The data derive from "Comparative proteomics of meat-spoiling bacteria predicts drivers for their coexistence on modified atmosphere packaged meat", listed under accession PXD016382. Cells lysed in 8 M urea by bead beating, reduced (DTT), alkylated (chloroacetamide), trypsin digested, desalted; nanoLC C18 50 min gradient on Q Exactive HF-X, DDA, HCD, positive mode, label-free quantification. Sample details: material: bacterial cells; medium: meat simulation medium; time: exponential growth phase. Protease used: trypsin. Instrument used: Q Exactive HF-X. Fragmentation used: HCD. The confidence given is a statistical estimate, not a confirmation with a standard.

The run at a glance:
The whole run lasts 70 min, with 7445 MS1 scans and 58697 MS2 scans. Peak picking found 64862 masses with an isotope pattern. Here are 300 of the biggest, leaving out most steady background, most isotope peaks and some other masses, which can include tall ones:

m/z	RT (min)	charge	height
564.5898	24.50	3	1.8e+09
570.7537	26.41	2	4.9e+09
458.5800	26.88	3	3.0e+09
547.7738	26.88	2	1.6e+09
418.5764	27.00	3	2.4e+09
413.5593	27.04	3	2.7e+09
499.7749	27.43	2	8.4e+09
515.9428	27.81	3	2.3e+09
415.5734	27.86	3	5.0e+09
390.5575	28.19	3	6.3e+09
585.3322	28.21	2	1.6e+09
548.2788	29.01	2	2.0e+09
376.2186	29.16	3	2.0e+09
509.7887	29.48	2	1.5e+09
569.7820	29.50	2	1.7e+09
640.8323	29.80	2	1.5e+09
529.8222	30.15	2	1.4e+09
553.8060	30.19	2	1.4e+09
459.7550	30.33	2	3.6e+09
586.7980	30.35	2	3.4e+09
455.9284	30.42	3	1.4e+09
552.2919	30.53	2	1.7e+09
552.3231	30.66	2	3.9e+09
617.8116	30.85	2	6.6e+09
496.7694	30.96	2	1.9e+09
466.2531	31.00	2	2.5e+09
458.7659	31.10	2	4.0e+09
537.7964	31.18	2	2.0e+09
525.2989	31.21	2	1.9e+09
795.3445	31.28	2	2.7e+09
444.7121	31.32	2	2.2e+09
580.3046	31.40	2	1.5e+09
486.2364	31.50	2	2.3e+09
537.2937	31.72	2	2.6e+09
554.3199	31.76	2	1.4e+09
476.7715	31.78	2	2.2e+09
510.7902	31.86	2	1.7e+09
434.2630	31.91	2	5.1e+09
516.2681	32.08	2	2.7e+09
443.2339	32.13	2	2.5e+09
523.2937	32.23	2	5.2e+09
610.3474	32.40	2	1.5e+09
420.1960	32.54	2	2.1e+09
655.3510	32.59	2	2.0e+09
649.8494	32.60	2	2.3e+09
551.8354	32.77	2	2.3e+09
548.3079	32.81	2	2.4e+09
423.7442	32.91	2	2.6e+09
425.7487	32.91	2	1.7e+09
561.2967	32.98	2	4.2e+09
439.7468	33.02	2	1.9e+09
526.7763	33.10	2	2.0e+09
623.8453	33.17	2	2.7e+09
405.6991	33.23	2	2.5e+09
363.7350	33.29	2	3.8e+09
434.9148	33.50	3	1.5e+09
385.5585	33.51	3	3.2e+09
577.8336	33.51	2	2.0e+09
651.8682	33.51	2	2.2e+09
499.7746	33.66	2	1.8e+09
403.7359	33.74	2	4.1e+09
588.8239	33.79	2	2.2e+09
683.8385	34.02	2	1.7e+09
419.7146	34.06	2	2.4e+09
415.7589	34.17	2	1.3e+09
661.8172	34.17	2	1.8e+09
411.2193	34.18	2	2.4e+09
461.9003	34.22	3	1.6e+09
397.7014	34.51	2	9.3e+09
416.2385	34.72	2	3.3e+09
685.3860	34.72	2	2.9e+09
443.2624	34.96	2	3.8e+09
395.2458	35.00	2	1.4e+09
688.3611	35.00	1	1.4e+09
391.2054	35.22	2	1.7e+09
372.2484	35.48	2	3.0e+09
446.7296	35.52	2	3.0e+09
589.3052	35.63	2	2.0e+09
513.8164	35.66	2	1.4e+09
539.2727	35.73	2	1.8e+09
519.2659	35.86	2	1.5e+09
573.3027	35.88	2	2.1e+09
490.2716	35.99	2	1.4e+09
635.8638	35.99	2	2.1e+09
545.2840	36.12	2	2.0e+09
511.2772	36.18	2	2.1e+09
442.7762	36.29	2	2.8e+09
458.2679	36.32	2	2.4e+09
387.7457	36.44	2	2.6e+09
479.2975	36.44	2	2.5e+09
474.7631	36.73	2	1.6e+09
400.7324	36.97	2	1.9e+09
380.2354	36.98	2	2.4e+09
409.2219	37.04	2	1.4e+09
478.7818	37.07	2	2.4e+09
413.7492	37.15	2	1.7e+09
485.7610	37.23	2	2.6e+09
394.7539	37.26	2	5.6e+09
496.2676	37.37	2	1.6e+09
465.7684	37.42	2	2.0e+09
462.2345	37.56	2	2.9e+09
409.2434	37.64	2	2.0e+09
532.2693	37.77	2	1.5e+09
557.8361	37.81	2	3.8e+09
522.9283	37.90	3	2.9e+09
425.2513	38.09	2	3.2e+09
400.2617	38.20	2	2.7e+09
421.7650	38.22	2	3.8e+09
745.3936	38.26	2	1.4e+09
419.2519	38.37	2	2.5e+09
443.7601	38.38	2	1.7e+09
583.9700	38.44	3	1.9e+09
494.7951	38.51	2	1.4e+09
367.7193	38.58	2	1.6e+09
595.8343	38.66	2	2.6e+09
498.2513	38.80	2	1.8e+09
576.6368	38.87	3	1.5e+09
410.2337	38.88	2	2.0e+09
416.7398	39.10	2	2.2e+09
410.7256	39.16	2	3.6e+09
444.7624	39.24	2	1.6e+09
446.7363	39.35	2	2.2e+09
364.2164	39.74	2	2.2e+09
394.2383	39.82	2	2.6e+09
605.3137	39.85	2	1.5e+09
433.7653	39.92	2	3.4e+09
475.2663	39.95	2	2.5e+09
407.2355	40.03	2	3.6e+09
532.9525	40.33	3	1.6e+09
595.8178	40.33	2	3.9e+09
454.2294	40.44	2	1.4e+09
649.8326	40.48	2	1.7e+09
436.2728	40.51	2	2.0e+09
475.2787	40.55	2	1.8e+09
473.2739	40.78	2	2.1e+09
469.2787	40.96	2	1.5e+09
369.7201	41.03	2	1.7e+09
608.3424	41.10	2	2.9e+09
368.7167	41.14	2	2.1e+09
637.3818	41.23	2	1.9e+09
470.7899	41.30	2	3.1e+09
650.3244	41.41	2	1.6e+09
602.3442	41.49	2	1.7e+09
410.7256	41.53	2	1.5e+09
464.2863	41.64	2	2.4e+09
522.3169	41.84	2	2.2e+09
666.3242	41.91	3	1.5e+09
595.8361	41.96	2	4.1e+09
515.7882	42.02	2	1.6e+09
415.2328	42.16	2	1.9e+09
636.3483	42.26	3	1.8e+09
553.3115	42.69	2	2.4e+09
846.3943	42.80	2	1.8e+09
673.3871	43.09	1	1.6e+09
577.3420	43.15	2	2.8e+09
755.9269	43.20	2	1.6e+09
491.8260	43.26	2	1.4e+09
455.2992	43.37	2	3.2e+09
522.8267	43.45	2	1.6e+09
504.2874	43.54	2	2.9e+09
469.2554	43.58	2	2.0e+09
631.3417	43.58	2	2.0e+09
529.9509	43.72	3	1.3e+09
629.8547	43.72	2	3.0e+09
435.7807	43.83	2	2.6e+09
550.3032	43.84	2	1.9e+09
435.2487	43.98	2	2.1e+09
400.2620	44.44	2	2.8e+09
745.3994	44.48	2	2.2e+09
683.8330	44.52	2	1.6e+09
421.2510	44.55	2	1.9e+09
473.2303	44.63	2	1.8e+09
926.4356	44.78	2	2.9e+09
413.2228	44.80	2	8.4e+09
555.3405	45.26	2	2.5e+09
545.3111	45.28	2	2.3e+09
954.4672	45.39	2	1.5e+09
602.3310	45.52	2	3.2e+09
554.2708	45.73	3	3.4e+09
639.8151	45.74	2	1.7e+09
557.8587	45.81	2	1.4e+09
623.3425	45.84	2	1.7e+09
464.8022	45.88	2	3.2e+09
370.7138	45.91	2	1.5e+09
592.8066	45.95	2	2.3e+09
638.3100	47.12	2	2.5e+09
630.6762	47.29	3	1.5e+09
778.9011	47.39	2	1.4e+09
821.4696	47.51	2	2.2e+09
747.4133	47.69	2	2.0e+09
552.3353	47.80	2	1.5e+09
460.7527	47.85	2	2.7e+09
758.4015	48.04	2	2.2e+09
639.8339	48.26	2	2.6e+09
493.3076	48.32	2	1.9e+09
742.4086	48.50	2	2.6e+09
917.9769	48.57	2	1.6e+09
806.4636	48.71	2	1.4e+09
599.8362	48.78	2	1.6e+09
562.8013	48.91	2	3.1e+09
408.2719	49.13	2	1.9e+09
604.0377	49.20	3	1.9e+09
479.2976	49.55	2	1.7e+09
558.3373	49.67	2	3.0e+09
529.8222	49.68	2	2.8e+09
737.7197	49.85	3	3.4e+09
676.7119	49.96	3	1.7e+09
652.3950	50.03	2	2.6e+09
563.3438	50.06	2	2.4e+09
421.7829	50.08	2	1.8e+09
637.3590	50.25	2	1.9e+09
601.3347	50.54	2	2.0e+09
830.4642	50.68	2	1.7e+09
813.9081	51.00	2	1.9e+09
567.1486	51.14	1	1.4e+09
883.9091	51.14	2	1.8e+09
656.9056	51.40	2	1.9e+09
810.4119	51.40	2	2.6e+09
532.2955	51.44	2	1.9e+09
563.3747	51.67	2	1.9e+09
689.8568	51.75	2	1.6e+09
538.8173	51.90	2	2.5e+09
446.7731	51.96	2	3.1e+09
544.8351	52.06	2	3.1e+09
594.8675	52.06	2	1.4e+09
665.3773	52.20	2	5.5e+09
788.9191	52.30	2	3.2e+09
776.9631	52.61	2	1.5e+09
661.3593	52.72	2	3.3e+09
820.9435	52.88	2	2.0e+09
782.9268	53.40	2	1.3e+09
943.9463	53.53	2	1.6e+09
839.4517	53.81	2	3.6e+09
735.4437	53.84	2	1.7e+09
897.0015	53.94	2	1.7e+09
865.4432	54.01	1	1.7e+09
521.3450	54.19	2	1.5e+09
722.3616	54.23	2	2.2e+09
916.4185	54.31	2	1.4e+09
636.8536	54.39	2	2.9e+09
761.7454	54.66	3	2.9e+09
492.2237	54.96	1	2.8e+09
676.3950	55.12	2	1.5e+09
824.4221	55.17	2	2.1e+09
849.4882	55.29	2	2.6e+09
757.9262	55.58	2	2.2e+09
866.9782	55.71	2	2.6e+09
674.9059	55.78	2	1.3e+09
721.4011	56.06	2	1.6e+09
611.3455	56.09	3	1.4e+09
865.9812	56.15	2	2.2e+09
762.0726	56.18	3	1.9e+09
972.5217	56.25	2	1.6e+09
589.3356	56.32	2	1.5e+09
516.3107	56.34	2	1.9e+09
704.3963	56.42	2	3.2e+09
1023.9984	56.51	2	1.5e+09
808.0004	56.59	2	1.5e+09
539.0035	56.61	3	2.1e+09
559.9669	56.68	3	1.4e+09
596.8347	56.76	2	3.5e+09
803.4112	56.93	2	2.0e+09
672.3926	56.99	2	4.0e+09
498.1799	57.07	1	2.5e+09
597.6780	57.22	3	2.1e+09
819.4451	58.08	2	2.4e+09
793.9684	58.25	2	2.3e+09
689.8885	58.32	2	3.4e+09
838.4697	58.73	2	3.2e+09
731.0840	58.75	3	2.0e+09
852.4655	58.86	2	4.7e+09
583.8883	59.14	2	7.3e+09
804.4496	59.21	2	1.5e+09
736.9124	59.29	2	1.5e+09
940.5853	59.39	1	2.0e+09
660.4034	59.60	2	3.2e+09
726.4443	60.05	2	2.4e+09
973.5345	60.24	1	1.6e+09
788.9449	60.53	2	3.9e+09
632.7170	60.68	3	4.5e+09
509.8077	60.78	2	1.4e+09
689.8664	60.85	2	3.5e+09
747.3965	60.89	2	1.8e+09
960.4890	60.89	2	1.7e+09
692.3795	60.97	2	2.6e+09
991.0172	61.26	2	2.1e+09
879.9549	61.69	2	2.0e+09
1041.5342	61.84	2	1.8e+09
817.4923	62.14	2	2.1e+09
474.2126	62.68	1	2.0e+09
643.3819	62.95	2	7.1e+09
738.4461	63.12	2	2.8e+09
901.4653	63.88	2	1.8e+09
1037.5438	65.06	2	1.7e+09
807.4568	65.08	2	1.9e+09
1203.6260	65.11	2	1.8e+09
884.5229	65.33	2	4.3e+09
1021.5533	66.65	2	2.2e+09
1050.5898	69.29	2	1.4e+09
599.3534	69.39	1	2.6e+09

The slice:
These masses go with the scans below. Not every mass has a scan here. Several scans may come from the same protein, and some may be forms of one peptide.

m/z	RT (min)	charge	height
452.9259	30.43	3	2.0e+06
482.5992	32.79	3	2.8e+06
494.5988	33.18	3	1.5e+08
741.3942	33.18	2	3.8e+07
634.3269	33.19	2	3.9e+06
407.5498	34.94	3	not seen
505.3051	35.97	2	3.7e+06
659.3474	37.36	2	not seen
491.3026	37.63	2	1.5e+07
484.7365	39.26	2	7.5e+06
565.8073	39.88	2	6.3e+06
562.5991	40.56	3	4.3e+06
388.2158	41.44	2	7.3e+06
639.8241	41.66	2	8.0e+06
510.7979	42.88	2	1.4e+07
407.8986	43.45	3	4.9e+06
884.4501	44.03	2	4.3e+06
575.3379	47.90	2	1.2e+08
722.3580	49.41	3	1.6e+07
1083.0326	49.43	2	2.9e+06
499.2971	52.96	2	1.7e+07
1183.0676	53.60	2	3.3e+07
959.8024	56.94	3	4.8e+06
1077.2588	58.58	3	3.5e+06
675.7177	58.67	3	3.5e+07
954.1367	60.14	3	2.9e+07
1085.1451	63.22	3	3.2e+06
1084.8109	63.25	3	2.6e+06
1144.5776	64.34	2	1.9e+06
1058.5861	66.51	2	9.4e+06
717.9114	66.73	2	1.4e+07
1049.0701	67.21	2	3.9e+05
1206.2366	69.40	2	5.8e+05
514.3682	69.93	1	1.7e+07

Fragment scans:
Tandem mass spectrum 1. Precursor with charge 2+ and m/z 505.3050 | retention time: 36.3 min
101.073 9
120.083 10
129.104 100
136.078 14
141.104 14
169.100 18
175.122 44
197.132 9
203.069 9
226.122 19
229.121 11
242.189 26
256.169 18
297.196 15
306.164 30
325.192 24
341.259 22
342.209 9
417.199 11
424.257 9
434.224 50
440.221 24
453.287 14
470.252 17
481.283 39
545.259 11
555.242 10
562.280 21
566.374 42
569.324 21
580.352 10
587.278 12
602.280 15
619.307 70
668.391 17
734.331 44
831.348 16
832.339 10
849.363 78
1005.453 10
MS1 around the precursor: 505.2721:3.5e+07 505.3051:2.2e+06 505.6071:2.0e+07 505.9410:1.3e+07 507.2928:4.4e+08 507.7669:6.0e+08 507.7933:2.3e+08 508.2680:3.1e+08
Call: IDIVVGTHR
Probability correct: 90%
Source protein: Transcription-repair-coupling factor (mfd, A0A291C1A7)
Peak identities: y1 (175.122) | b2 (229.121) | b3 (342.209) | y4 (470.252) | y5 (569.324) | y6 (668.391)

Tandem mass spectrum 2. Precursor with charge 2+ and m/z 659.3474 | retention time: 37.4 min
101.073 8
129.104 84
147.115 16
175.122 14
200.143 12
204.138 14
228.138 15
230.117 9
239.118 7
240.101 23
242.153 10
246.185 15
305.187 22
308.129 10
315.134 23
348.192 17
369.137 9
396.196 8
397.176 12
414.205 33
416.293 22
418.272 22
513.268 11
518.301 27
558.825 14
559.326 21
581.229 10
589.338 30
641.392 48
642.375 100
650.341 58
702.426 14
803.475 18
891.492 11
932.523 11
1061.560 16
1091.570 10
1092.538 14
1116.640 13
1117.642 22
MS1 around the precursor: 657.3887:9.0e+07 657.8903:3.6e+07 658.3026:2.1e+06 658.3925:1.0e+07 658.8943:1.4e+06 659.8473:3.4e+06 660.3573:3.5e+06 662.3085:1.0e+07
Call: QQEETLAGLGSGK
Probability correct: 99%
Source protein: Transcription-repair-coupling factor (mfd, A0A291C1A7)
Peak identities: a1 (101.073) | y1-H2O (129.104) | y1 (147.115) | y2 (204.138) | internal-GLG (228.138) | b2-H2O (239.118) | b2-NH3 (240.101) | internal-LAG (242.153) | y4 (348.192) | y6 (518.301) | y7 (589.338) | prec-H2O++ (650.341) | y8 (702.426) | y9 (803.475) | y10 (932.523) | y11 (1061.560)

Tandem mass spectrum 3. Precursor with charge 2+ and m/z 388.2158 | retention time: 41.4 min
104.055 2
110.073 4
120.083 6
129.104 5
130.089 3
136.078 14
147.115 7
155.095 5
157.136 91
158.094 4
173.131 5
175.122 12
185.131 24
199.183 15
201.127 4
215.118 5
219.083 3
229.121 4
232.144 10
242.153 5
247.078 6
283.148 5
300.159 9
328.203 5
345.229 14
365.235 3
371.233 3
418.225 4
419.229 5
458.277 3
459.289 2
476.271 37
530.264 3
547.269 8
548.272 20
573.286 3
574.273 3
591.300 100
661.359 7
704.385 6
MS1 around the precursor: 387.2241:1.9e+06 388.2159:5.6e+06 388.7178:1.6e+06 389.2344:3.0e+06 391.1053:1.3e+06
Call: ALDMLGR
Probability correct: 99%
Source protein: Transcription-repair-coupling factor (mfd, A0A291C1A7)
Peak identities: immonium M (104.055) | a2 (157.136) | y1-NH3 (158.094) | y1 (175.122) | b2 (185.131) | internal-LD-CO (201.127) | y2-NH3 (215.118) | internal-DM-CO (219.083) | internal-LD (229.121) | y2 (232.144) | internal-DM (247.078) | b3 (300.159) | y3-NH3 (328.203) | y3 (345.229) | y4 (476.271) | y5-H2O (573.286) | y5-NH3 (574.273) | y5 (591.300) | y6 (704.385)

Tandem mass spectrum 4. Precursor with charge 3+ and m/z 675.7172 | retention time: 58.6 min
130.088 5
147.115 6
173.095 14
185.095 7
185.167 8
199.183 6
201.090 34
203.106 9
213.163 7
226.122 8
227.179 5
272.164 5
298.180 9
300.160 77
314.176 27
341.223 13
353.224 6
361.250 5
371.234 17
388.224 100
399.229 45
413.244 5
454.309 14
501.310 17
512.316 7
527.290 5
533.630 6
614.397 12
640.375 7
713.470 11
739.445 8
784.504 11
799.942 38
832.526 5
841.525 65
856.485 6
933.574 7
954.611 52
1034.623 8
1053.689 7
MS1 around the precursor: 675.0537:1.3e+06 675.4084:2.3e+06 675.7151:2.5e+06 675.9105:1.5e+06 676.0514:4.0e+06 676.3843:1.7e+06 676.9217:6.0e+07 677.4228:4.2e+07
Call: AEILPQTSLHQLFADTLK
Probability correct: 90%
Source protein: Transcription-repair-coupling factor (mfd, A0A291C1A7)
Peak identities: y1-NH3 (130.088) | y1 (147.115) | a2 (173.095) | b2 (201.090) | b3 (314.176) | y3 (361.250) | y14++ (799.942) | y15++ (856.485)

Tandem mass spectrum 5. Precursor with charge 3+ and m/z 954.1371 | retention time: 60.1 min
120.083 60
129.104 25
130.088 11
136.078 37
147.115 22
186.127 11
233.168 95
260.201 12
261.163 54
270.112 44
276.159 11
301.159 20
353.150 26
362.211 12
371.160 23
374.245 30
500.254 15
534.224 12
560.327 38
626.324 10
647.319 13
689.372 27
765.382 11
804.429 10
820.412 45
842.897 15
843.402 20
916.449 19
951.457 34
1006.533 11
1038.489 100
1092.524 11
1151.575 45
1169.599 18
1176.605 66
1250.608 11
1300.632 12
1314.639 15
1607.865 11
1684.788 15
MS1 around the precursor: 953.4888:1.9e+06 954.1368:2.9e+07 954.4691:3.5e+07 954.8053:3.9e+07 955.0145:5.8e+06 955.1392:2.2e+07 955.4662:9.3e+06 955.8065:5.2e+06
Call: LFTDSLANKGEPGDTYLSMMEWNIK
Probability correct: 99%
Source protein: Metal ABC transporter substrate-binding protein (BTBSAS_40079, A0A1D2LM45)
Peak identities: immonium F (120.083) | y1-H2O (129.104) | y1-NH3 (130.088) | immonium Y (136.078) | y1 (147.115) | internal-KG (186.127) | a2 (233.168) | y2 (260.201) | b2 (261.163) | internal-PGD (270.112) | b3 (362.211) | internal-PGDT (371.160) | y3 (374.245) | internal-PGDTY (534.224) | y4 (560.327) | y5 (689.372) | y6 (820.412) | y14++ (842.897) | y14++ iso1 (843.402) | y7 (951.457) | y8 (1038.489) | y19++ (1092.524) | y9 (1151.575) | b11 (1176.605) | y23++ (1300.632) | y10 (1314.639) | y14 (1684.788)

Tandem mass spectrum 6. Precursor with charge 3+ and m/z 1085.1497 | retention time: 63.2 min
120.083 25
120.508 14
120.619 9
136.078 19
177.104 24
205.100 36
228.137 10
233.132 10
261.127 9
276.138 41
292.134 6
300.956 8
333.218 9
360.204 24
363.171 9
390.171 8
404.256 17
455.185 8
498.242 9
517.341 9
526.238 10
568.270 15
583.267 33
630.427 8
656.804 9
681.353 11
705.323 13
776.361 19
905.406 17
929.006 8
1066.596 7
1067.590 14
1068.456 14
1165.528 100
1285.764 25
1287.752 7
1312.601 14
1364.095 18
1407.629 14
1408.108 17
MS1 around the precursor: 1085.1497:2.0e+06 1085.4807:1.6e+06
Call: GFAYSPDDTLMHEFEEAFPYEATEDQGR as its M+1 isotope
Probability correct: 90%
Source protein: Transcription-repair-coupling factor (mfd, A0A291C1A7)
Peak identities: immonium F (120.083) | immonium Y (136.078) | a2 (177.104) | b2 (205.100) | internal-PY-CO (233.132) | internal-PY (261.127) | b3 (276.138) | y3 (360.204) | internal-PYE (390.171) | a5 (498.242) | b5 (526.238) | y10++ (583.267) | y11++ (656.804) | y6 (705.323) | y7 (776.361) | y8 (905.406) | y10 (1165.528) | y11 (1312.601) | y23++ (1364.095) | y24++ (1407.629)

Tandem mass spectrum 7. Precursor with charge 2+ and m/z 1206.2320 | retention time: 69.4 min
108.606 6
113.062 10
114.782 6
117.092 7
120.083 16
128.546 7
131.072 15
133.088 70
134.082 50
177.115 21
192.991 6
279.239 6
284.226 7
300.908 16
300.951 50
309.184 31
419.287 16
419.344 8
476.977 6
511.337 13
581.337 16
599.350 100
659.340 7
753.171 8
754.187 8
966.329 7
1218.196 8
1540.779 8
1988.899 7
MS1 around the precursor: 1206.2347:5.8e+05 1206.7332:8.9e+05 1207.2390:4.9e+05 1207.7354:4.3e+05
Call: unassigned

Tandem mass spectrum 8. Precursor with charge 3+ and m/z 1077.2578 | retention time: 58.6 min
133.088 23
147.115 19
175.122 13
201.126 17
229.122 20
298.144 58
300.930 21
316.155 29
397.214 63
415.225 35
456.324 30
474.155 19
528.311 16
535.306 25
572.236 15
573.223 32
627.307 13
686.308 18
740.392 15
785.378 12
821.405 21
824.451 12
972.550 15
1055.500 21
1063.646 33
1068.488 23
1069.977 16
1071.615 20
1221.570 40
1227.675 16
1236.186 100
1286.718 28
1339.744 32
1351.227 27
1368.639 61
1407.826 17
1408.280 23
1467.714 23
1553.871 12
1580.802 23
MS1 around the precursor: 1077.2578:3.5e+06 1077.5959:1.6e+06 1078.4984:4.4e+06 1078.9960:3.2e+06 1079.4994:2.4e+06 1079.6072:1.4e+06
Call: DLSVIETPPANRYPIQTYVVEQNDILIK as its M+1 isotope
Probability correct: 90%
Source protein: Transcription-repair-coupling factor (mfd, A0A291C1A7)
Peak identities: y1 (147.115) | a2 (201.126) | b2 (229.122) | b3-H2O (298.144) | b3 (316.155) | b4-H2O (397.214) | b4 (415.225) | b5 (528.311) | b7-H2O (740.392) | y8 (972.550) | y9 (1071.615) | y21-NH3++ (1227.675) | y21++ (1236.186) | y22++ (1286.718) | y23++ (1351.227)

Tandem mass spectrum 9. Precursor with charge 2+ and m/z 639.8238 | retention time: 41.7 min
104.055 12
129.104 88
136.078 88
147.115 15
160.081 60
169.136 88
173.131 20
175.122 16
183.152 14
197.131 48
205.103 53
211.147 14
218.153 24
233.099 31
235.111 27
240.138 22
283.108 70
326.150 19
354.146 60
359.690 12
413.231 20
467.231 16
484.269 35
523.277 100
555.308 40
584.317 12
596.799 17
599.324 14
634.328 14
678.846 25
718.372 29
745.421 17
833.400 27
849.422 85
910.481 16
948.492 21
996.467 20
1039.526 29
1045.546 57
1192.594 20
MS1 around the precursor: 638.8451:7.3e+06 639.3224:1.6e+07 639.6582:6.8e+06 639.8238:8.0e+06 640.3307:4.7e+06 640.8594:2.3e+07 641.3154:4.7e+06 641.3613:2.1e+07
Call: MTPVSQWTEAK as its M+1 isotope
Probability correct: 99%
Source protein: Transcription-repair-coupling factor (mfd, A0A291C1A7)
Peak identities: immonium M (104.055) | y1-H2O (129.104) | y1 (147.115) | a2 (205.103) | y2 (218.153) | b2 (233.099) | y9++ (523.277) | y5 (634.328) | y7 (849.422) | y8 (948.492) | y9 (1045.546)

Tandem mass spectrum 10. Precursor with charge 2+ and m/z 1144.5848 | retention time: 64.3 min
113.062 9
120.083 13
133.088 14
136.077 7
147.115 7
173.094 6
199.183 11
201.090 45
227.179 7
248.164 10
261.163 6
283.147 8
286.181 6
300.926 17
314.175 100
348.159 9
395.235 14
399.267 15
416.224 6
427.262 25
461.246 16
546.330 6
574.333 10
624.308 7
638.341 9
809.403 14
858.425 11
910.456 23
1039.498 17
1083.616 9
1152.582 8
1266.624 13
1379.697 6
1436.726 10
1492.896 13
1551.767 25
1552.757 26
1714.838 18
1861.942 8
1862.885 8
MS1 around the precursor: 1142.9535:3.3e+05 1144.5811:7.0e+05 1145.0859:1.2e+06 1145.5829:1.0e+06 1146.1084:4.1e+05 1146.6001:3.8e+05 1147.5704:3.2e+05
Call: AELIFYN(+0.98)GLNLETGNGWFTK
Probability correct: 99%
Source protein: Metal ABC transporter substrate-binding protein (BTBSAS_40079, A0A1D2LM45)
Peak identities: immonium F (120.083) | immonium Y (136.077) | y1 (147.115) | a2 (173.094) | internal-LI-CO (199.183) | b2 (201.090) | internal-LI (227.179) | y2 (248.164) | internal-IF (261.163) | a3 (286.181) | b3 (314.175) | y3 (395.235) | a4 (399.267) | b4 (427.262) | b5 (574.333) | y5 (638.341) | y7 (809.403) | y8 (910.456) | y9 (1039.498) | y10 (1152.582) | y11 (1266.624) | y12 (1379.697) | y13 (1436.726) | y14 (1551.767) | y14 iso1 (1552.757) | y15 (1714.838)

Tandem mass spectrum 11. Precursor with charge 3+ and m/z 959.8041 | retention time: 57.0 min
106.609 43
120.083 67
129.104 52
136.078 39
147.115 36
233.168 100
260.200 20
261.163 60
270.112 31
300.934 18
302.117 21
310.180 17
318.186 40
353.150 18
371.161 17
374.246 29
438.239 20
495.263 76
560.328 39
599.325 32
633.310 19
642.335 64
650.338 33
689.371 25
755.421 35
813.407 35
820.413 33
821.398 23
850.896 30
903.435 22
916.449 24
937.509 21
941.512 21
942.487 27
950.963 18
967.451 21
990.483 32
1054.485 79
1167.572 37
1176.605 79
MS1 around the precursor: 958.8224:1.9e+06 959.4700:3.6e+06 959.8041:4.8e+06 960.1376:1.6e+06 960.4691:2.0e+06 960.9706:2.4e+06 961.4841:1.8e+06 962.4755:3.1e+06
Call: LFTDSLANKGEPGDTYLSM(+15.99)MEWNIK as its M+1 isotope
Probability correct: 80%
Alternatives: LFTDSLANKGEPGDTYLSMM(+15.99)EWNIK as its M+1 isotope (prob. 5%)
Same sequence; the site is what is uncertain.
Source protein: Metal ABC transporter substrate-binding protein (BTBSAS_40079, A0A1D2LM45)
Peak identities (top candidate): immonium F (120.083) | y1-H2O (129.104) | immonium Y (136.078) | y1 (147.115) | a2 (233.168) | y2 (260.200) | b2 (261.163) | internal-PGD (270.112) | internal-PGDT (371.161) | y3 (374.246) | y4 (560.328) | y5 (689.371) | y6 (820.413) | y14++ (850.896) | y7 (967.451) | y8-CH4SO (990.483) | y8 (1054.485) | y9 (1167.572) | b11 (1176.605)

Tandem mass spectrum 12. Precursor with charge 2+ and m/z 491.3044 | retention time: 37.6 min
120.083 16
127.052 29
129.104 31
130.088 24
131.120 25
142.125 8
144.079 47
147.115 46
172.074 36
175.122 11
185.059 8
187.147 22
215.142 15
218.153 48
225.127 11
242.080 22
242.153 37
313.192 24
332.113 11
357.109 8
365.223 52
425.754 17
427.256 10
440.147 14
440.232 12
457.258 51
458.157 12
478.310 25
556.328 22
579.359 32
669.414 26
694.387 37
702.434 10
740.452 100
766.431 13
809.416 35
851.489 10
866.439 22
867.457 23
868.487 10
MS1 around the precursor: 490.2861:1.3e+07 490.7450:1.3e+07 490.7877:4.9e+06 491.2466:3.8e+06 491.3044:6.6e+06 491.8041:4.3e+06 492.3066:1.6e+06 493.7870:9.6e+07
Call: IQALVPNAR
Probability correct: 99%
Source protein: Transcription-repair-coupling factor (mfd, A0A291C1A7)
Peak identities: y1 (175.122) | b2-NH3 (225.127) | b2 (242.153) | b3 (313.192) | y4-NH3 (440.232) | y4 (457.258) | y5 (556.328) | y6 (669.414) | y7 (740.452) | y8-NH3 (851.489)

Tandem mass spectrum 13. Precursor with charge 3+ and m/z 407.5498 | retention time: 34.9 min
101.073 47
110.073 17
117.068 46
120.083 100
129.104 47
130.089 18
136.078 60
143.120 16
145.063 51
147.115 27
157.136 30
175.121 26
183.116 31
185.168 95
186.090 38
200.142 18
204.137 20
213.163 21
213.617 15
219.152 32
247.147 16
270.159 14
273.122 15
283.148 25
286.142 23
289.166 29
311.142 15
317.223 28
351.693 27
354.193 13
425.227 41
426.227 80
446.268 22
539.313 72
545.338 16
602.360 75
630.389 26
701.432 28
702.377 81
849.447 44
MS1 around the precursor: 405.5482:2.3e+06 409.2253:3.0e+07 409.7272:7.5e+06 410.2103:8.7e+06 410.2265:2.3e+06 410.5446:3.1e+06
Call: SGQVFYLHNR
Probability correct: 99%
Source protein: Transcription-repair-coupling factor (mfd, A0A291C1A7)
Peak identities: immonium Q (101.073) | immonium H (110.073) | a2 (117.068) | immonium F (120.083) | immonium Y (136.078) | b2 (145.063) | y1 (175.121) | internal-GQ (186.090) | y3++ (213.617) | internal-VF-CO (219.152) | internal-VF (247.147) | y4++ (270.159) | b3 (273.122) | internal-FY-CO (283.148) | y2 (289.166) | internal-FY (311.142) | y5++ (351.693) | y6++ (425.227) | y3 (426.227) | y4 (539.313) | y5 (702.377) | y6 (849.447)
Likely also present: IVGEVIGK [z=2] - y1 (147.115) | y2 (204.137) | b2 (213.163) | y3 (317.223) | y5 (545.338) | y6 (602.360) | y7 (701.432)

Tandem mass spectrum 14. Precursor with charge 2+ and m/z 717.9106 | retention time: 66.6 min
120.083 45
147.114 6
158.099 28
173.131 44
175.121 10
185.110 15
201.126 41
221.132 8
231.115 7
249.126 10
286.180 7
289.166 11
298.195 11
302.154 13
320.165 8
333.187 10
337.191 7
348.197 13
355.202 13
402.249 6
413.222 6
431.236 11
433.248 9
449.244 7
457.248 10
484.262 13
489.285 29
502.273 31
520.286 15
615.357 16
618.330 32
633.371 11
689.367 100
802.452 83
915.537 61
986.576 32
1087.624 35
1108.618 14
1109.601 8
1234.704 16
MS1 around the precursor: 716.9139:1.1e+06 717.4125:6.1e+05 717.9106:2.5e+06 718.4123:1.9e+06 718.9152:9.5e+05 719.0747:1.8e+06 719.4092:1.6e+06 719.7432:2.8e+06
Call: SLFTALIAESLNR
Probability correct: 99%
Source protein: Transcription-repair-coupling factor (mfd, A0A291C1A7)
Peak identities: immonium F (120.083) | a2 (173.131) | y1 (175.121) | b2 (201.126) | internal-FT-CO (221.132) | internal-FT-H2O (231.115) | internal-FT (249.126) | internal-TAL (286.180) | y2 (289.166) | internal-FTA-H2O (302.154) | internal-FTA (320.165) | b3 (348.197) | y3 (402.249) | b4-H2O (431.236) | internal-LFTA (433.248) | b4 (449.244) | y4 (489.285) | b5-H2O (502.273) | b5 (520.286) | b6-H2O (615.357) | y5 (618.330) | b6 (633.371) | y6 (689.367) | y7 (802.452) | y8 (915.537) | y9 (986.576) | y10 (1087.624) | y11 (1234.704)

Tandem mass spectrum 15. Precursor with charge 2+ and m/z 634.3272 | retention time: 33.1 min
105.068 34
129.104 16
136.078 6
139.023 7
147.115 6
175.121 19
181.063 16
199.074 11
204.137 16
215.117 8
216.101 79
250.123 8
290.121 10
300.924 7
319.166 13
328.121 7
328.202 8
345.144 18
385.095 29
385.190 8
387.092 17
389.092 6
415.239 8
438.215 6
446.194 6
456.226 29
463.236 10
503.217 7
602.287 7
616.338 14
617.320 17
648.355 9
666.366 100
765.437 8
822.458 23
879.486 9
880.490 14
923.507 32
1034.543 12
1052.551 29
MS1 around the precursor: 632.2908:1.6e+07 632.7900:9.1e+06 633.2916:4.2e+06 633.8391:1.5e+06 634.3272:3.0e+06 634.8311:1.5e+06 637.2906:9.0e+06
Call: SQETGVPIHDGK
Probability correct: 99%
Source protein: Metal ABC transporter substrate-binding protein (BTBSAS_40079, A0A1D2LM45)
Peak identities: y1-H2O (129.104) | y1 (147.115) | b2-NH3 (199.074) | y2 (204.137) | b2 (216.101) | y3 (319.166) | b3-NH3 (328.121) | b3 (345.144) | y4-H2O (438.215) | b4 (446.194) | y4 (456.226) | internal-PIHD (463.236) | b5 (503.217) | b6 (602.287) | y6-H2O (648.355) | y6 (666.366) | y7 (765.437) | y8 (822.458) | y9 (923.507) | y10-H2O (1034.543) | y10 (1052.551)

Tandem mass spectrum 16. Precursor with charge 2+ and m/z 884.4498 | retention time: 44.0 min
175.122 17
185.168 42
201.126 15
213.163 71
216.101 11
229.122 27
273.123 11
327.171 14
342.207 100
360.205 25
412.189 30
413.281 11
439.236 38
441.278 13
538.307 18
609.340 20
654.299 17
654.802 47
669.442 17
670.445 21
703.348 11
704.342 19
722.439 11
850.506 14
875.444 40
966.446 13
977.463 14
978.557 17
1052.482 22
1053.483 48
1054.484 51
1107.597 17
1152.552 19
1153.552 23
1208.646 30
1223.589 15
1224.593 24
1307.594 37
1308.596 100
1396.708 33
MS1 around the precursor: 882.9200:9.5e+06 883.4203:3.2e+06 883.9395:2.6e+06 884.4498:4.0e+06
Call: QSGVGMTEQQLAVTYR
Probability correct: 99%
Source protein: Transcription-repair-coupling factor (mfd, A0A291C1A7)
Peak identities: y1 (175.122) | b2 (216.101) | b3 (273.123) | b5-NH3 (412.189) | y3 (439.236) | y4 (538.307) | y5 (609.340) | prec-H2O++ (875.444) | y8 (978.557) | y9 (1107.597) | y10 (1208.646) | y12 (1396.708)

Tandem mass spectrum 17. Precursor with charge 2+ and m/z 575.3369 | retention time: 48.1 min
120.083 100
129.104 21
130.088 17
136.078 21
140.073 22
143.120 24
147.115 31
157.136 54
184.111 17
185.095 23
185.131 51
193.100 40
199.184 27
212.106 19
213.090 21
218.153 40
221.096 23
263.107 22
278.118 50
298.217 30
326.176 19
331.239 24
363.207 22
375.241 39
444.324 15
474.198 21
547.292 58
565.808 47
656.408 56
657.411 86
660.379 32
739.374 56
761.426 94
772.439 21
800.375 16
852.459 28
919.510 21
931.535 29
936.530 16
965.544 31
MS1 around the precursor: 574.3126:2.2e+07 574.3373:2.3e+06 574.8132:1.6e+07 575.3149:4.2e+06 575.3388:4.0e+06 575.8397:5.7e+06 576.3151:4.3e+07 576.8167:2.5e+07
Call: AILITSEGAFK
Probability correct: 90%
Source protein: Metal ABC transporter substrate-binding protein (BTBSAS_40079, A0A1D2LM45)
Peak identities: immonium F (120.083) | y1-H2O (129.104) | y1-NH3 (130.088) | y1 (147.115) | a2 (157.136) | b2 (185.131) | b3 (298.217) | y7 (739.374) | y8 (852.459) | y9 (965.544)

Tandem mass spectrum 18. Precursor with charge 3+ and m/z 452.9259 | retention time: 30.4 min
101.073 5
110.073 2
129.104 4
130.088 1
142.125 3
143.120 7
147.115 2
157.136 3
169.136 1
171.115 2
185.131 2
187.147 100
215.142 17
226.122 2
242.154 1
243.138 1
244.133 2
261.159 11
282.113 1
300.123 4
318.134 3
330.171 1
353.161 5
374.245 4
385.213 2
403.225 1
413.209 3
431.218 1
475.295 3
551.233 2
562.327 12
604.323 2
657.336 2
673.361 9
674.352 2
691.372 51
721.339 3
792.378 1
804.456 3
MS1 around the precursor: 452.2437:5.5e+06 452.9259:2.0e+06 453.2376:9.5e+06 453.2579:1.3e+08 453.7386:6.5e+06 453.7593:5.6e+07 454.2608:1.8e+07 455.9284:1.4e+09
Call: DAIVGPIESAKEK
Probability correct: 85%
Source protein: Phage tail tape measure protein (RAK27_19215, A0AAW9JYY3, Carnobacterium maltaromaticum)
Peak identities: y1-H2O (129.104) | y1-NH3 (130.088) | y1 (147.115) | internal-IES (330.171) | y4 (475.295) | y5 (562.327) | y6-H2O (673.361) | y6-NH3 (674.352) | y6 (691.372) | y7 (804.456)

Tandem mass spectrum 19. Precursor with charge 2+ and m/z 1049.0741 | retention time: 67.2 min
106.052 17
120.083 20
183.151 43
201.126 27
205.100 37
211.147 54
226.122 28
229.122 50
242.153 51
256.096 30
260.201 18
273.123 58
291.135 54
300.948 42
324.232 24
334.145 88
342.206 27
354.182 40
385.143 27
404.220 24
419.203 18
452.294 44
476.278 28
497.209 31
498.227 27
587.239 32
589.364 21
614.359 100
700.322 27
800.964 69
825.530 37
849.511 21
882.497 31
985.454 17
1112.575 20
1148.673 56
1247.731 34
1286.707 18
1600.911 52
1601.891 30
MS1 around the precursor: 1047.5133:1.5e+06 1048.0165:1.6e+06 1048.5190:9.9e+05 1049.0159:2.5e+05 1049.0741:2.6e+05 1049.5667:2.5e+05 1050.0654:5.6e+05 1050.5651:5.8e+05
Call: FGEYPQQVADLFIISEIK
Probability correct: 90%
Source protein: Transcription-repair-coupling factor (mfd, A0A291C1A7)
Peak identities: immonium F (120.083) | b2 (205.100) | y2 (260.201) | b3 (334.145) | internal-PQQ (354.182) | y4 (476.278) | b4 (497.209) | y5 (589.364) | y14++ (800.964) | y15++ (882.497) | y10 (1148.673) | y11 (1247.731) | y14 (1600.911)

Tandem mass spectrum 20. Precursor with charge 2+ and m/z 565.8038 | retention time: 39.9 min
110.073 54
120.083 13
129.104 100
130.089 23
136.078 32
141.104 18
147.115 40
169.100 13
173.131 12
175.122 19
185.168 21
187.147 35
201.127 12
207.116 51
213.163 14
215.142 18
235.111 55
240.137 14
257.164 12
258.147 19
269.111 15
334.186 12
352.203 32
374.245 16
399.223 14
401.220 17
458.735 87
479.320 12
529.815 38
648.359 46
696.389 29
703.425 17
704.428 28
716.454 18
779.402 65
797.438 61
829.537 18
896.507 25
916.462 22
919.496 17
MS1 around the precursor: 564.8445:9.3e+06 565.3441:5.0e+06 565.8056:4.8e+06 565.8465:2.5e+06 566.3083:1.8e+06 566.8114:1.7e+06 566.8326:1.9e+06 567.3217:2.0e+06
Call: TLHMSMVGVR
Probability correct: 90%
Source protein: Transcription-repair-coupling factor (mfd, A0A291C1A7)
Peak identities: immonium H (110.073) | y1 (175.122) | a2 (187.147) | b2 (215.142) | y2-NH3 (257.164) | b3 (352.203) | y8++ (458.735) | y6 (648.359) | y7 (779.402) | y8 (916.462)

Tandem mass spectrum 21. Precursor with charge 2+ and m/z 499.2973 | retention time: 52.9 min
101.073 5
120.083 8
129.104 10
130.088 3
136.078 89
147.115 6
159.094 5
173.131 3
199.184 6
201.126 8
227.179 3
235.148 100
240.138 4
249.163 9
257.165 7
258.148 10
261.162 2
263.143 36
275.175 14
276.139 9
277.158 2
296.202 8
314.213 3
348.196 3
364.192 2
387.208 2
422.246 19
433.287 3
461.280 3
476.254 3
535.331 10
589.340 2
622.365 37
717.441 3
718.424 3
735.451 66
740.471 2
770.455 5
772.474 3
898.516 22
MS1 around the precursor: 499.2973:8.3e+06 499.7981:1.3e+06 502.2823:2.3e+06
Call: VYLSLFQK
Probability correct: 99%
Source protein: Transcription-repair-coupling factor (mfd, A0A291C1A7)
Peak identities: immonium Q (101.073) | immonium F (120.083) | y1-H2O (129.104) | y1-NH3 (130.088) | immonium Y (136.078) | y1 (147.115) | internal-LS-CO (173.131) | internal-LS (201.126) | a2 (235.148) | internal-YL-CO (249.163) | y2-H2O (257.165) | y2-NH3 (258.148) | internal-LF (261.162) | b2 (263.143) | y2 (275.175) | internal-FQ (276.139) | internal-YL (277.158) | internal-LSL-H2O (296.202) | internal-LSL (314.213) | internal-SLF (348.196) | internal-YLS (364.192) | y3 (422.246) | internal-LSLF (461.280) | internal-SLFQ (476.254) | y4 (535.331) | y5 (622.365) | y6-H2O (717.441) | y6-NH3 (718.424) | y6 (735.451) | y7 (898.516)

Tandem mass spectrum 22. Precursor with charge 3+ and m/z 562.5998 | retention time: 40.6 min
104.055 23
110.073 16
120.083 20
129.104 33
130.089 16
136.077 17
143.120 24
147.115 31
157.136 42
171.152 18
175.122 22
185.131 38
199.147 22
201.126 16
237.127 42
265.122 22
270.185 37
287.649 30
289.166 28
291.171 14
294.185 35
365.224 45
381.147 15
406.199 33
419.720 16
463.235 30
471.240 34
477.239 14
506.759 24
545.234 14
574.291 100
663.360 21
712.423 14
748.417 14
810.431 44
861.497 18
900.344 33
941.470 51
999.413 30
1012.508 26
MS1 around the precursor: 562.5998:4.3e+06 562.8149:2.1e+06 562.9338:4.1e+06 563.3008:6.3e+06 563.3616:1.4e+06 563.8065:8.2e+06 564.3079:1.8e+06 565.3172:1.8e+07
Call: WHDQSMDVIPAN(+0.98)GSK
Probability correct: 98%
Source protein: Cof-type HAD-IIB family hydrolase (ykrA, A0A1D2LTI8)
Peak identities: immonium M (104.055) | immonium H (110.073) | y1-H2O (129.104) | y1-NH3 (130.089) | y1 (147.115) | y6++ (287.649) | y3 (291.171) | y4 (406.199) | y5 (477.239) | y6 (574.291) | b7 (900.344) | b8 (999.413)

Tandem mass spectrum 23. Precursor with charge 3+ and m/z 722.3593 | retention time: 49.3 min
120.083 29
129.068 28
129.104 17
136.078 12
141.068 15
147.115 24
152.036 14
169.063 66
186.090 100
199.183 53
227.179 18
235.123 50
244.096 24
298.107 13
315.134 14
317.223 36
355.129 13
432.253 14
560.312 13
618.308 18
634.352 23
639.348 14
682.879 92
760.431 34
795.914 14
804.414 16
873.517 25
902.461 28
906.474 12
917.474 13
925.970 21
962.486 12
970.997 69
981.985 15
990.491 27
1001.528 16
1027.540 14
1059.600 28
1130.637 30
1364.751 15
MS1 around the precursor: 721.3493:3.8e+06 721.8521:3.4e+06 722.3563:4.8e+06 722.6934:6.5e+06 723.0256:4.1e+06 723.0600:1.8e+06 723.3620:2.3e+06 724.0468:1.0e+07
Call: GQENEQDPHAWLSIQN(+0.98)GIK
Probability correct: 99%
Source protein: Metal ABC transporter substrate-binding protein (BTBSAS_40079, A0A1D2LM45)
Peak identities: y1-H2O (129.104) | y1 (147.115) | b2-NH3 (169.063) | b2 (186.090) | internal-PH (235.123) | internal-EN (244.096) | b3-NH3 (298.107) | b3 (315.134) | y3 (317.223) | y4 (432.253) | y5 (560.312) | y11++ (634.352) | y12++ (682.879) | y7 (760.431) | y14-NH3++ (795.914) | y8 (873.517) | y16++ (925.970) | y17-NH3++ (981.985) | y17++ (990.491) | y9 (1059.600) | y10 (1130.637) | y12 (1364.751)

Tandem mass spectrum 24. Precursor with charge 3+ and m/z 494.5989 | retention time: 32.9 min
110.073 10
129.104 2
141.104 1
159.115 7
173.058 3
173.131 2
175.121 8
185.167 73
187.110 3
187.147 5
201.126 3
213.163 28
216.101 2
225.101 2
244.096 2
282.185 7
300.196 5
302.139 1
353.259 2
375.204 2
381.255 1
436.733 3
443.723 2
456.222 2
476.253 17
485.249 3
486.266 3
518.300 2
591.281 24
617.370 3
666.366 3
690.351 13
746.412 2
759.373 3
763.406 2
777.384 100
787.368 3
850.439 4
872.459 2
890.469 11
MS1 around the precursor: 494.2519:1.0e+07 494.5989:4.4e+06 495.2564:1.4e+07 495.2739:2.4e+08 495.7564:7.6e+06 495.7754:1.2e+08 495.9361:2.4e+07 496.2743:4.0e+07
Call: TLSQETGVPIHDGK
Probability correct: 60%
Source protein: Metal ABC transporter substrate-binding protein (BTBSAS_40079, A0A1D2LM45), if the peptide is right
Peak identities: immonium H (110.073) | y2-NH3 (187.110) | a2 (187.147) | y3-NH3 (302.139) | y4 (456.222) | y6 (666.366)

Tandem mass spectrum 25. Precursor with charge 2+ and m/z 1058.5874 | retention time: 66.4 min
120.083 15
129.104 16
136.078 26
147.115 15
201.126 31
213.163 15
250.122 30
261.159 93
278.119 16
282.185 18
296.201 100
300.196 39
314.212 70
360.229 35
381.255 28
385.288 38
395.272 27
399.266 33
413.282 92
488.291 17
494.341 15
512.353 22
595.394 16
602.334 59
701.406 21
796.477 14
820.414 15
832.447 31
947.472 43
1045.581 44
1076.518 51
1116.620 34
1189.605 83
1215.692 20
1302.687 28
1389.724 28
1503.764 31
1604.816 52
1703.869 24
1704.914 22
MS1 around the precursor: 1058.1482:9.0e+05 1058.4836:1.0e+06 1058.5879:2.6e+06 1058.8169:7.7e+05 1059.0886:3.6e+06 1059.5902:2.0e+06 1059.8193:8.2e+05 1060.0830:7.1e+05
Call: LSIVVTNSILEDMVNQVGGK
Probability correct: 99%
Source protein: Metal ABC transporter substrate-binding protein (BTBSAS_40079, A0A1D2LM45)
Peak identities: y1-H2O (129.104) | y1 (147.115) | b2 (201.126) | internal-IV (213.163) | y3 (261.159) | internal-SIV-H2O (282.185) | b3-H2O (296.201) | internal-SIV (300.196) | b3 (314.212) | y4 (360.229) | a4 (385.288) | b4-H2O (395.272) | internal-SIVV (399.266) | b4 (413.282) | y5 (488.291) | b5-H2O (494.341) | b5 (512.353) | b6-H2O (595.394) | y6 (602.334) | y7 (701.406) | y8 (832.447) | y9 (947.472) | y10 (1076.518) | y11 (1189.605) | y12 (1302.687) | y13 (1389.724) | y14 (1503.764) | y15 (1604.816)

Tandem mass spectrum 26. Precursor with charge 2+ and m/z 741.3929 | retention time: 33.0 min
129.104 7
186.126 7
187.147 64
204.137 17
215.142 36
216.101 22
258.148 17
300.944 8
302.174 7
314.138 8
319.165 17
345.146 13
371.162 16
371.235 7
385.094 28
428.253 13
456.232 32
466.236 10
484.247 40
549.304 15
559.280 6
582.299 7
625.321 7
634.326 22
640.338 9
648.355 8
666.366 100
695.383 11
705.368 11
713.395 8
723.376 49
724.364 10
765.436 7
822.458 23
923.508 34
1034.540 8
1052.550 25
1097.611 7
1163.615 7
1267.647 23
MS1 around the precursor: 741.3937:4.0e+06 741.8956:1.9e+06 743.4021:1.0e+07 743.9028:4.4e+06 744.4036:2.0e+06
Against scan 15, this peptide measures about 214.13 Da heavier. The two peak together, so the shorter may have broken off the longer in the ion source. Shared peaks include that scan's y2, y3, y6, y7, y8, y9 and y10. Moved by the same mass: that scan's b3 to 559.280 (b5 here).
Call: TLSQETGVPIHDGK
Probability correct: 99%
Source protein: Metal ABC transporter substrate-binding protein (BTBSAS_40079, A0A1D2LM45)
Peak identities: y1-H2O (129.104) | y2-H2O (186.126) | a2 (187.147) | y2 (204.137) | b2 (215.142) | internal-SQ (216.101) | internal-TGV (258.148) | b3 (302.174) | y3 (319.165) | internal-SQE (345.146) | b5 (559.280) | y11-NH3++ (582.299) | y12-H2O++ (625.321) | y12++ (634.326) | y6-H2O (648.355) | y6 (666.366) | y7 (765.436) | y8 (822.458) | y9 (923.508) | y10-H2O (1034.540) | y10 (1052.550) | b11 (1163.615) | y12 (1267.647)

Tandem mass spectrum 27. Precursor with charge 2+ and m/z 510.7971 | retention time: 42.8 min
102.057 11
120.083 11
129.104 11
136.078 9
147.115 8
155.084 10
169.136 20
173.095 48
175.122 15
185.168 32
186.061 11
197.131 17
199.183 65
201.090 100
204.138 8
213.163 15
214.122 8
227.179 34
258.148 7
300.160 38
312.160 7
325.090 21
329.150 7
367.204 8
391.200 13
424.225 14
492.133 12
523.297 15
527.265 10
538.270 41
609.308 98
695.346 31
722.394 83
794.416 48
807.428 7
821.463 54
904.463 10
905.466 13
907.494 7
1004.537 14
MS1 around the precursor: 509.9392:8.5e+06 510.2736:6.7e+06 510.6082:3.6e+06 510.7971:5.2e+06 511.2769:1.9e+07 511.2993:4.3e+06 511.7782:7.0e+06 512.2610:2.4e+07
Call: LLVGDVGYGK
Probability correct: 99%
Source protein: Transcription-repair-coupling factor (mfd, A0A291C1A7)
Peak identities: y1-H2O (129.104) | immonium Y (136.078) | y1 (147.115) | a2 (199.183) | y2 (204.138) | b2 (227.179) | internal-GDVG (329.150) | y3 (367.204) | y4 (424.225) | y5 (523.297) | y7 (695.346) | y8 (794.416) | y9 (907.494)

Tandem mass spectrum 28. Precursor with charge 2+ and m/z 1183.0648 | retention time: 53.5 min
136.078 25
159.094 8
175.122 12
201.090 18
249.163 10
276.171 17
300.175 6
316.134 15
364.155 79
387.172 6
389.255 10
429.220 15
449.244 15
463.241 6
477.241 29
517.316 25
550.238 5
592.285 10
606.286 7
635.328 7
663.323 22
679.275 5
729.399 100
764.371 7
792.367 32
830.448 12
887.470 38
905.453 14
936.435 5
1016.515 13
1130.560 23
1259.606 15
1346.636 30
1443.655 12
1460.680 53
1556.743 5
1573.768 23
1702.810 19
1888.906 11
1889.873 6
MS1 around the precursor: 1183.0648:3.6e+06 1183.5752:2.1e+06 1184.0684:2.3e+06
Call: AEYIWEINSENEGTPDQLTR
Probability correct: 99%
Source protein: Metal ABC transporter substrate-binding protein (BTBSAS_40079, A0A1D2LM45)
Peak identities: immonium Y (136.078) | immonium W (159.094) | y1 (175.122) | b2 (201.090) | y2 (276.171) | internal-IW (300.175) | internal-WE (316.134) | b3 (364.155) | y3 (389.255) | internal-IWE (429.220) | a4 (449.244) | internal-YIW (463.241) | b4 (477.241) | y4 (517.316) | internal-EYIW (592.285) | a5 (635.328) | b5 (663.323) | y6 (729.399) | a6 (764.371) | b6 (792.367) | y7 (830.448) | y8 (887.470) | b7 (905.453) | y16-NH3++ (936.435) | y9 (1016.515) | y10 (1130.560) | y11 (1259.606) | y12 (1346.636) | y13-NH3 (1443.655) | y13 (1460.680) | y14-NH3 (1556.743) | y14 (1573.768) | y15 (1702.810) | y16 (1888.906)

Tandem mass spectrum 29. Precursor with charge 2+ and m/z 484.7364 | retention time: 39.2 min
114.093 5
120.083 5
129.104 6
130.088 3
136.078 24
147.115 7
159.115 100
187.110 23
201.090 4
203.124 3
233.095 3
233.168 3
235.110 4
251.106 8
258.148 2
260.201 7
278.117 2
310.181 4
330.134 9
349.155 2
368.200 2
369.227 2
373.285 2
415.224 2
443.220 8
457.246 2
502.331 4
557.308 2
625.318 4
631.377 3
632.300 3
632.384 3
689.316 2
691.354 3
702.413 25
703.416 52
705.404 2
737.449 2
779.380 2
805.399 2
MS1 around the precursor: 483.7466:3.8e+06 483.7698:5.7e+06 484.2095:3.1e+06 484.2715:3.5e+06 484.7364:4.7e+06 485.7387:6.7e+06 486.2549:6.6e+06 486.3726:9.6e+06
Call: YNAYFYK
Probability correct: 99%
Source protein: Transcription-repair-coupling factor (mfd, A0A291C1A7)
Peak identities: immonium F (120.083) | y1-H2O (129.104) | y1-NH3 (130.088) | immonium Y (136.078) | y1 (147.115) | b2 (278.117) | y2 (310.181) | b3 (349.155) | y3 (457.246) | y5 (691.354) | y6 (805.399)

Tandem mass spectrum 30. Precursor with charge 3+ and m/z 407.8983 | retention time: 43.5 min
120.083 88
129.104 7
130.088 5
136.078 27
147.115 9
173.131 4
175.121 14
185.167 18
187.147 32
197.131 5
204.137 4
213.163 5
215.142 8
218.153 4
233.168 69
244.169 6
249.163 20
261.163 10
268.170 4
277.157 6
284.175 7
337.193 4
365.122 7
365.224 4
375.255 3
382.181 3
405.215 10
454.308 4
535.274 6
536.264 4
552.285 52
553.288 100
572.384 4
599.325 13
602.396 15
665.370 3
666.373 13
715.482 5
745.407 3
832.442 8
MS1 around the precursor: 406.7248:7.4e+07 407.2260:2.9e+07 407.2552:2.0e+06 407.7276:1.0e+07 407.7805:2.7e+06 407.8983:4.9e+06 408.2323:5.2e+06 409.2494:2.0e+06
Call: LYLSTNFVHK
Probability correct: 99%
Source protein: Transcription-repair-coupling factor (mfd, A0A291C1A7)
Peak identities: immonium F (120.083) | y1-H2O (129.104) | y1-NH3 (130.088) | immonium Y (136.078) | y1 (147.115) | a2 (249.163) | b2 (277.157) | y2 (284.175) | y6 (745.407) | y7 (832.442)

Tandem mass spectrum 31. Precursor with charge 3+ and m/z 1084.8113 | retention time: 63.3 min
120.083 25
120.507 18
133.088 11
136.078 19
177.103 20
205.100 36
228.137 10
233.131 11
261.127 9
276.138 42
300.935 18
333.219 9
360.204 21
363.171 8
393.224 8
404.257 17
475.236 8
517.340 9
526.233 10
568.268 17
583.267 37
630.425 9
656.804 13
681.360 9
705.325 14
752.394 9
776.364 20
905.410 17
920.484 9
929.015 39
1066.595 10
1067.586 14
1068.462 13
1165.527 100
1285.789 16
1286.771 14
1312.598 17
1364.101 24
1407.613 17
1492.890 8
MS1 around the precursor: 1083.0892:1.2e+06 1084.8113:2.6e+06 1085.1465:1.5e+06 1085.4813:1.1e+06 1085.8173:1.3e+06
Call: GFAYSPDDTLMHEFEEAFPYEATEDQGR
Probability correct: 90%
Source protein: Transcription-repair-coupling factor (mfd, A0A291C1A7)
Peak identities: immonium F (120.083) | immonium Y (136.078) | a2 (177.103) | b2 (205.100) | internal-PY-CO (233.131) | internal-PY (261.127) | b3 (276.138) | y3 (360.204) | y4 (475.236) | b5 (526.233) | y10++ (583.267) | y11++ (656.804) | y6 (705.325) | y7 (776.364) | y8 (905.410) | y10 (1165.527) | y11 (1312.598) | y23++ (1364.101) | y24++ (1407.613)

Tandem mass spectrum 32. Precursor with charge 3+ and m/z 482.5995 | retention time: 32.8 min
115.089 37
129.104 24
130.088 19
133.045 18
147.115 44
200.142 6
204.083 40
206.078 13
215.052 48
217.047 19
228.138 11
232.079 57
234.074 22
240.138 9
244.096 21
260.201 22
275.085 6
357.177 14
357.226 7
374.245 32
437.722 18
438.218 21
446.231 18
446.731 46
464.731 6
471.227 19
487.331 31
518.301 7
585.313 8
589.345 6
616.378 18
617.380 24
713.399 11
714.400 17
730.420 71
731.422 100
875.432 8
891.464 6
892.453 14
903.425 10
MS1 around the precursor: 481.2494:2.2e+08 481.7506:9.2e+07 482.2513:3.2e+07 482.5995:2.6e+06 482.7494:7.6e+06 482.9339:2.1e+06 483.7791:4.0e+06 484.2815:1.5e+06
Call: KQQEETLAGLGSGK
Probability correct: 60%
Source protein: Transcription-repair-coupling factor (mfd, A0A291C1A7), if the peptide is right
Peak identities: y1-NH3 (130.088) | y1 (147.115) | b2-NH3 (240.138) | a3 (357.226) | y6 (518.301)

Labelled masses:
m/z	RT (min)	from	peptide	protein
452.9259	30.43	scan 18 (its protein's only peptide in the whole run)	DAIVGPIESAKEK	Phage tail tape measure protein (A0AAW9JYY3) (rests on one peptide)
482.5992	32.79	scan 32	KQQEETLAGLGSGK (uncertain)	mfd, if the peptide is right
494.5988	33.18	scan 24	TLSQETGVPIHDGK (uncertain)	Metal ABC transporter substrate-binding protein (A0A1D2LM45), if the peptide is right
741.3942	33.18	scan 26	TLSQETGVPIHDGK	Metal ABC transporter substrate-binding protein (A0A1D2LM45)
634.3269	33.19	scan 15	SQETGVPIHDGK	Metal ABC transporter substrate-binding protein (A0A1D2LM45)
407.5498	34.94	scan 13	SGQVFYLHNR	mfd
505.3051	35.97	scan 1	IDIVVGTHR	mfd
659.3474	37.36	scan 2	QQEETLAGLGSGK	mfd
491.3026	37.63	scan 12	IQALVPNAR	mfd
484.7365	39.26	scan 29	YNAYFYK	mfd
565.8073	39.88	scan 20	TLHMSMVGVR	mfd
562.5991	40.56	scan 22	WHDQSMDVIPAN(+0.98)GSK	ykrA
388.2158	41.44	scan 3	ALDMLGR	mfd
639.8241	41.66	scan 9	MTPVSQWTEAK as its M+1 isotope	mfd
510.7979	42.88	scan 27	LLVGDVGYGK	mfd
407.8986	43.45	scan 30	LYLSTNFVHK	mfd
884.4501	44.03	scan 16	QSGVGMTEQQLAVTYR	mfd
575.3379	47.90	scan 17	AILITSEGAFK	Metal ABC transporter substrate-binding protein (A0A1D2LM45)
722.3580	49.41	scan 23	GQENEQDPHAWLSIQN(+0.98)GIK	Metal ABC transporter substrate-binding protein (A0A1D2LM45)
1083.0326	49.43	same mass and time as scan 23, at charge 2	GQENEQDPHAWLSIQN(+0.98)GIK	Metal ABC transporter substrate-binding protein (A0A1D2LM45)
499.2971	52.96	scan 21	VYLSLFQK	mfd
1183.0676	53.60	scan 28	AEYIWEINSENEGTPDQLTR	Metal ABC transporter substrate-binding protein (A0A1D2LM45)
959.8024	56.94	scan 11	LFTDSLANKGEPGDTYLSM(+15.99)MEWNIK as its M+1 isotope (site uncertain)	Metal ABC transporter substrate-binding protein (A0A1D2LM45)
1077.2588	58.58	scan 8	DLSVIETPPANRYPIQTYVVEQNDILIK as its M+1 isotope	mfd
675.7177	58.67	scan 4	AEILPQTSLHQLFADTLK	mfd
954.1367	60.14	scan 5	LFTDSLANKGEPGDTYLSMMEWNIK	Metal ABC transporter substrate-binding protein (A0A1D2LM45)
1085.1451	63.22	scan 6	GFAYSPDDTLMHEFEEAFPYEATEDQGR as its M+1 isotope	mfd
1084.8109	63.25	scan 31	GFAYSPDDTLMHEFEEAFPYEATEDQGR	mfd
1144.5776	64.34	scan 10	AELIFYN(+0.98)GLNLETGNGWFTK	Metal ABC transporter substrate-binding protein (A0A1D2LM45)
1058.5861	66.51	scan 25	LSIVVTNSILEDMVNQVGGK	Metal ABC transporter substrate-binding protein (A0A1D2LM45)
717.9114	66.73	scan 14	SLFTALIAESLNR	mfd
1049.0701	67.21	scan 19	FGEYPQQVADLFIISEIK	mfd
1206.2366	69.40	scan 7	unlabelled	-
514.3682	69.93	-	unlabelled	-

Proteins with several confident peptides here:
- Scans 1, 2, 3, 4, 6, 8, 9, 12, 13, 14, 16, 19, 20, 21, 27, 29, 30 and 31: 17 peptides of Transcription-repair-coupling factor (mfd, A0A291C1A7). These scans cover residues 39-51, 129-139, 286-292, 337-354, 361-368, 375-384, 603-630, 648-657, 714-735, 785-822, 832-841, 852-860, 1071-1088 and 1126-1148 of its 1177 residues. Scan 32 may belong here too.
- Scans 5, 10, 11, 15, 17, 23, 25, 26 and 28: 8 peptides of Metal ABC transporter substrate-binding protein (BTBSAS_40079, A0A1D2LM45). These scans cover residues 40-59, 89-108, 139-157, 207-217, 227-246 and 272-310 of its 318 residues. Scan 24 may belong here too.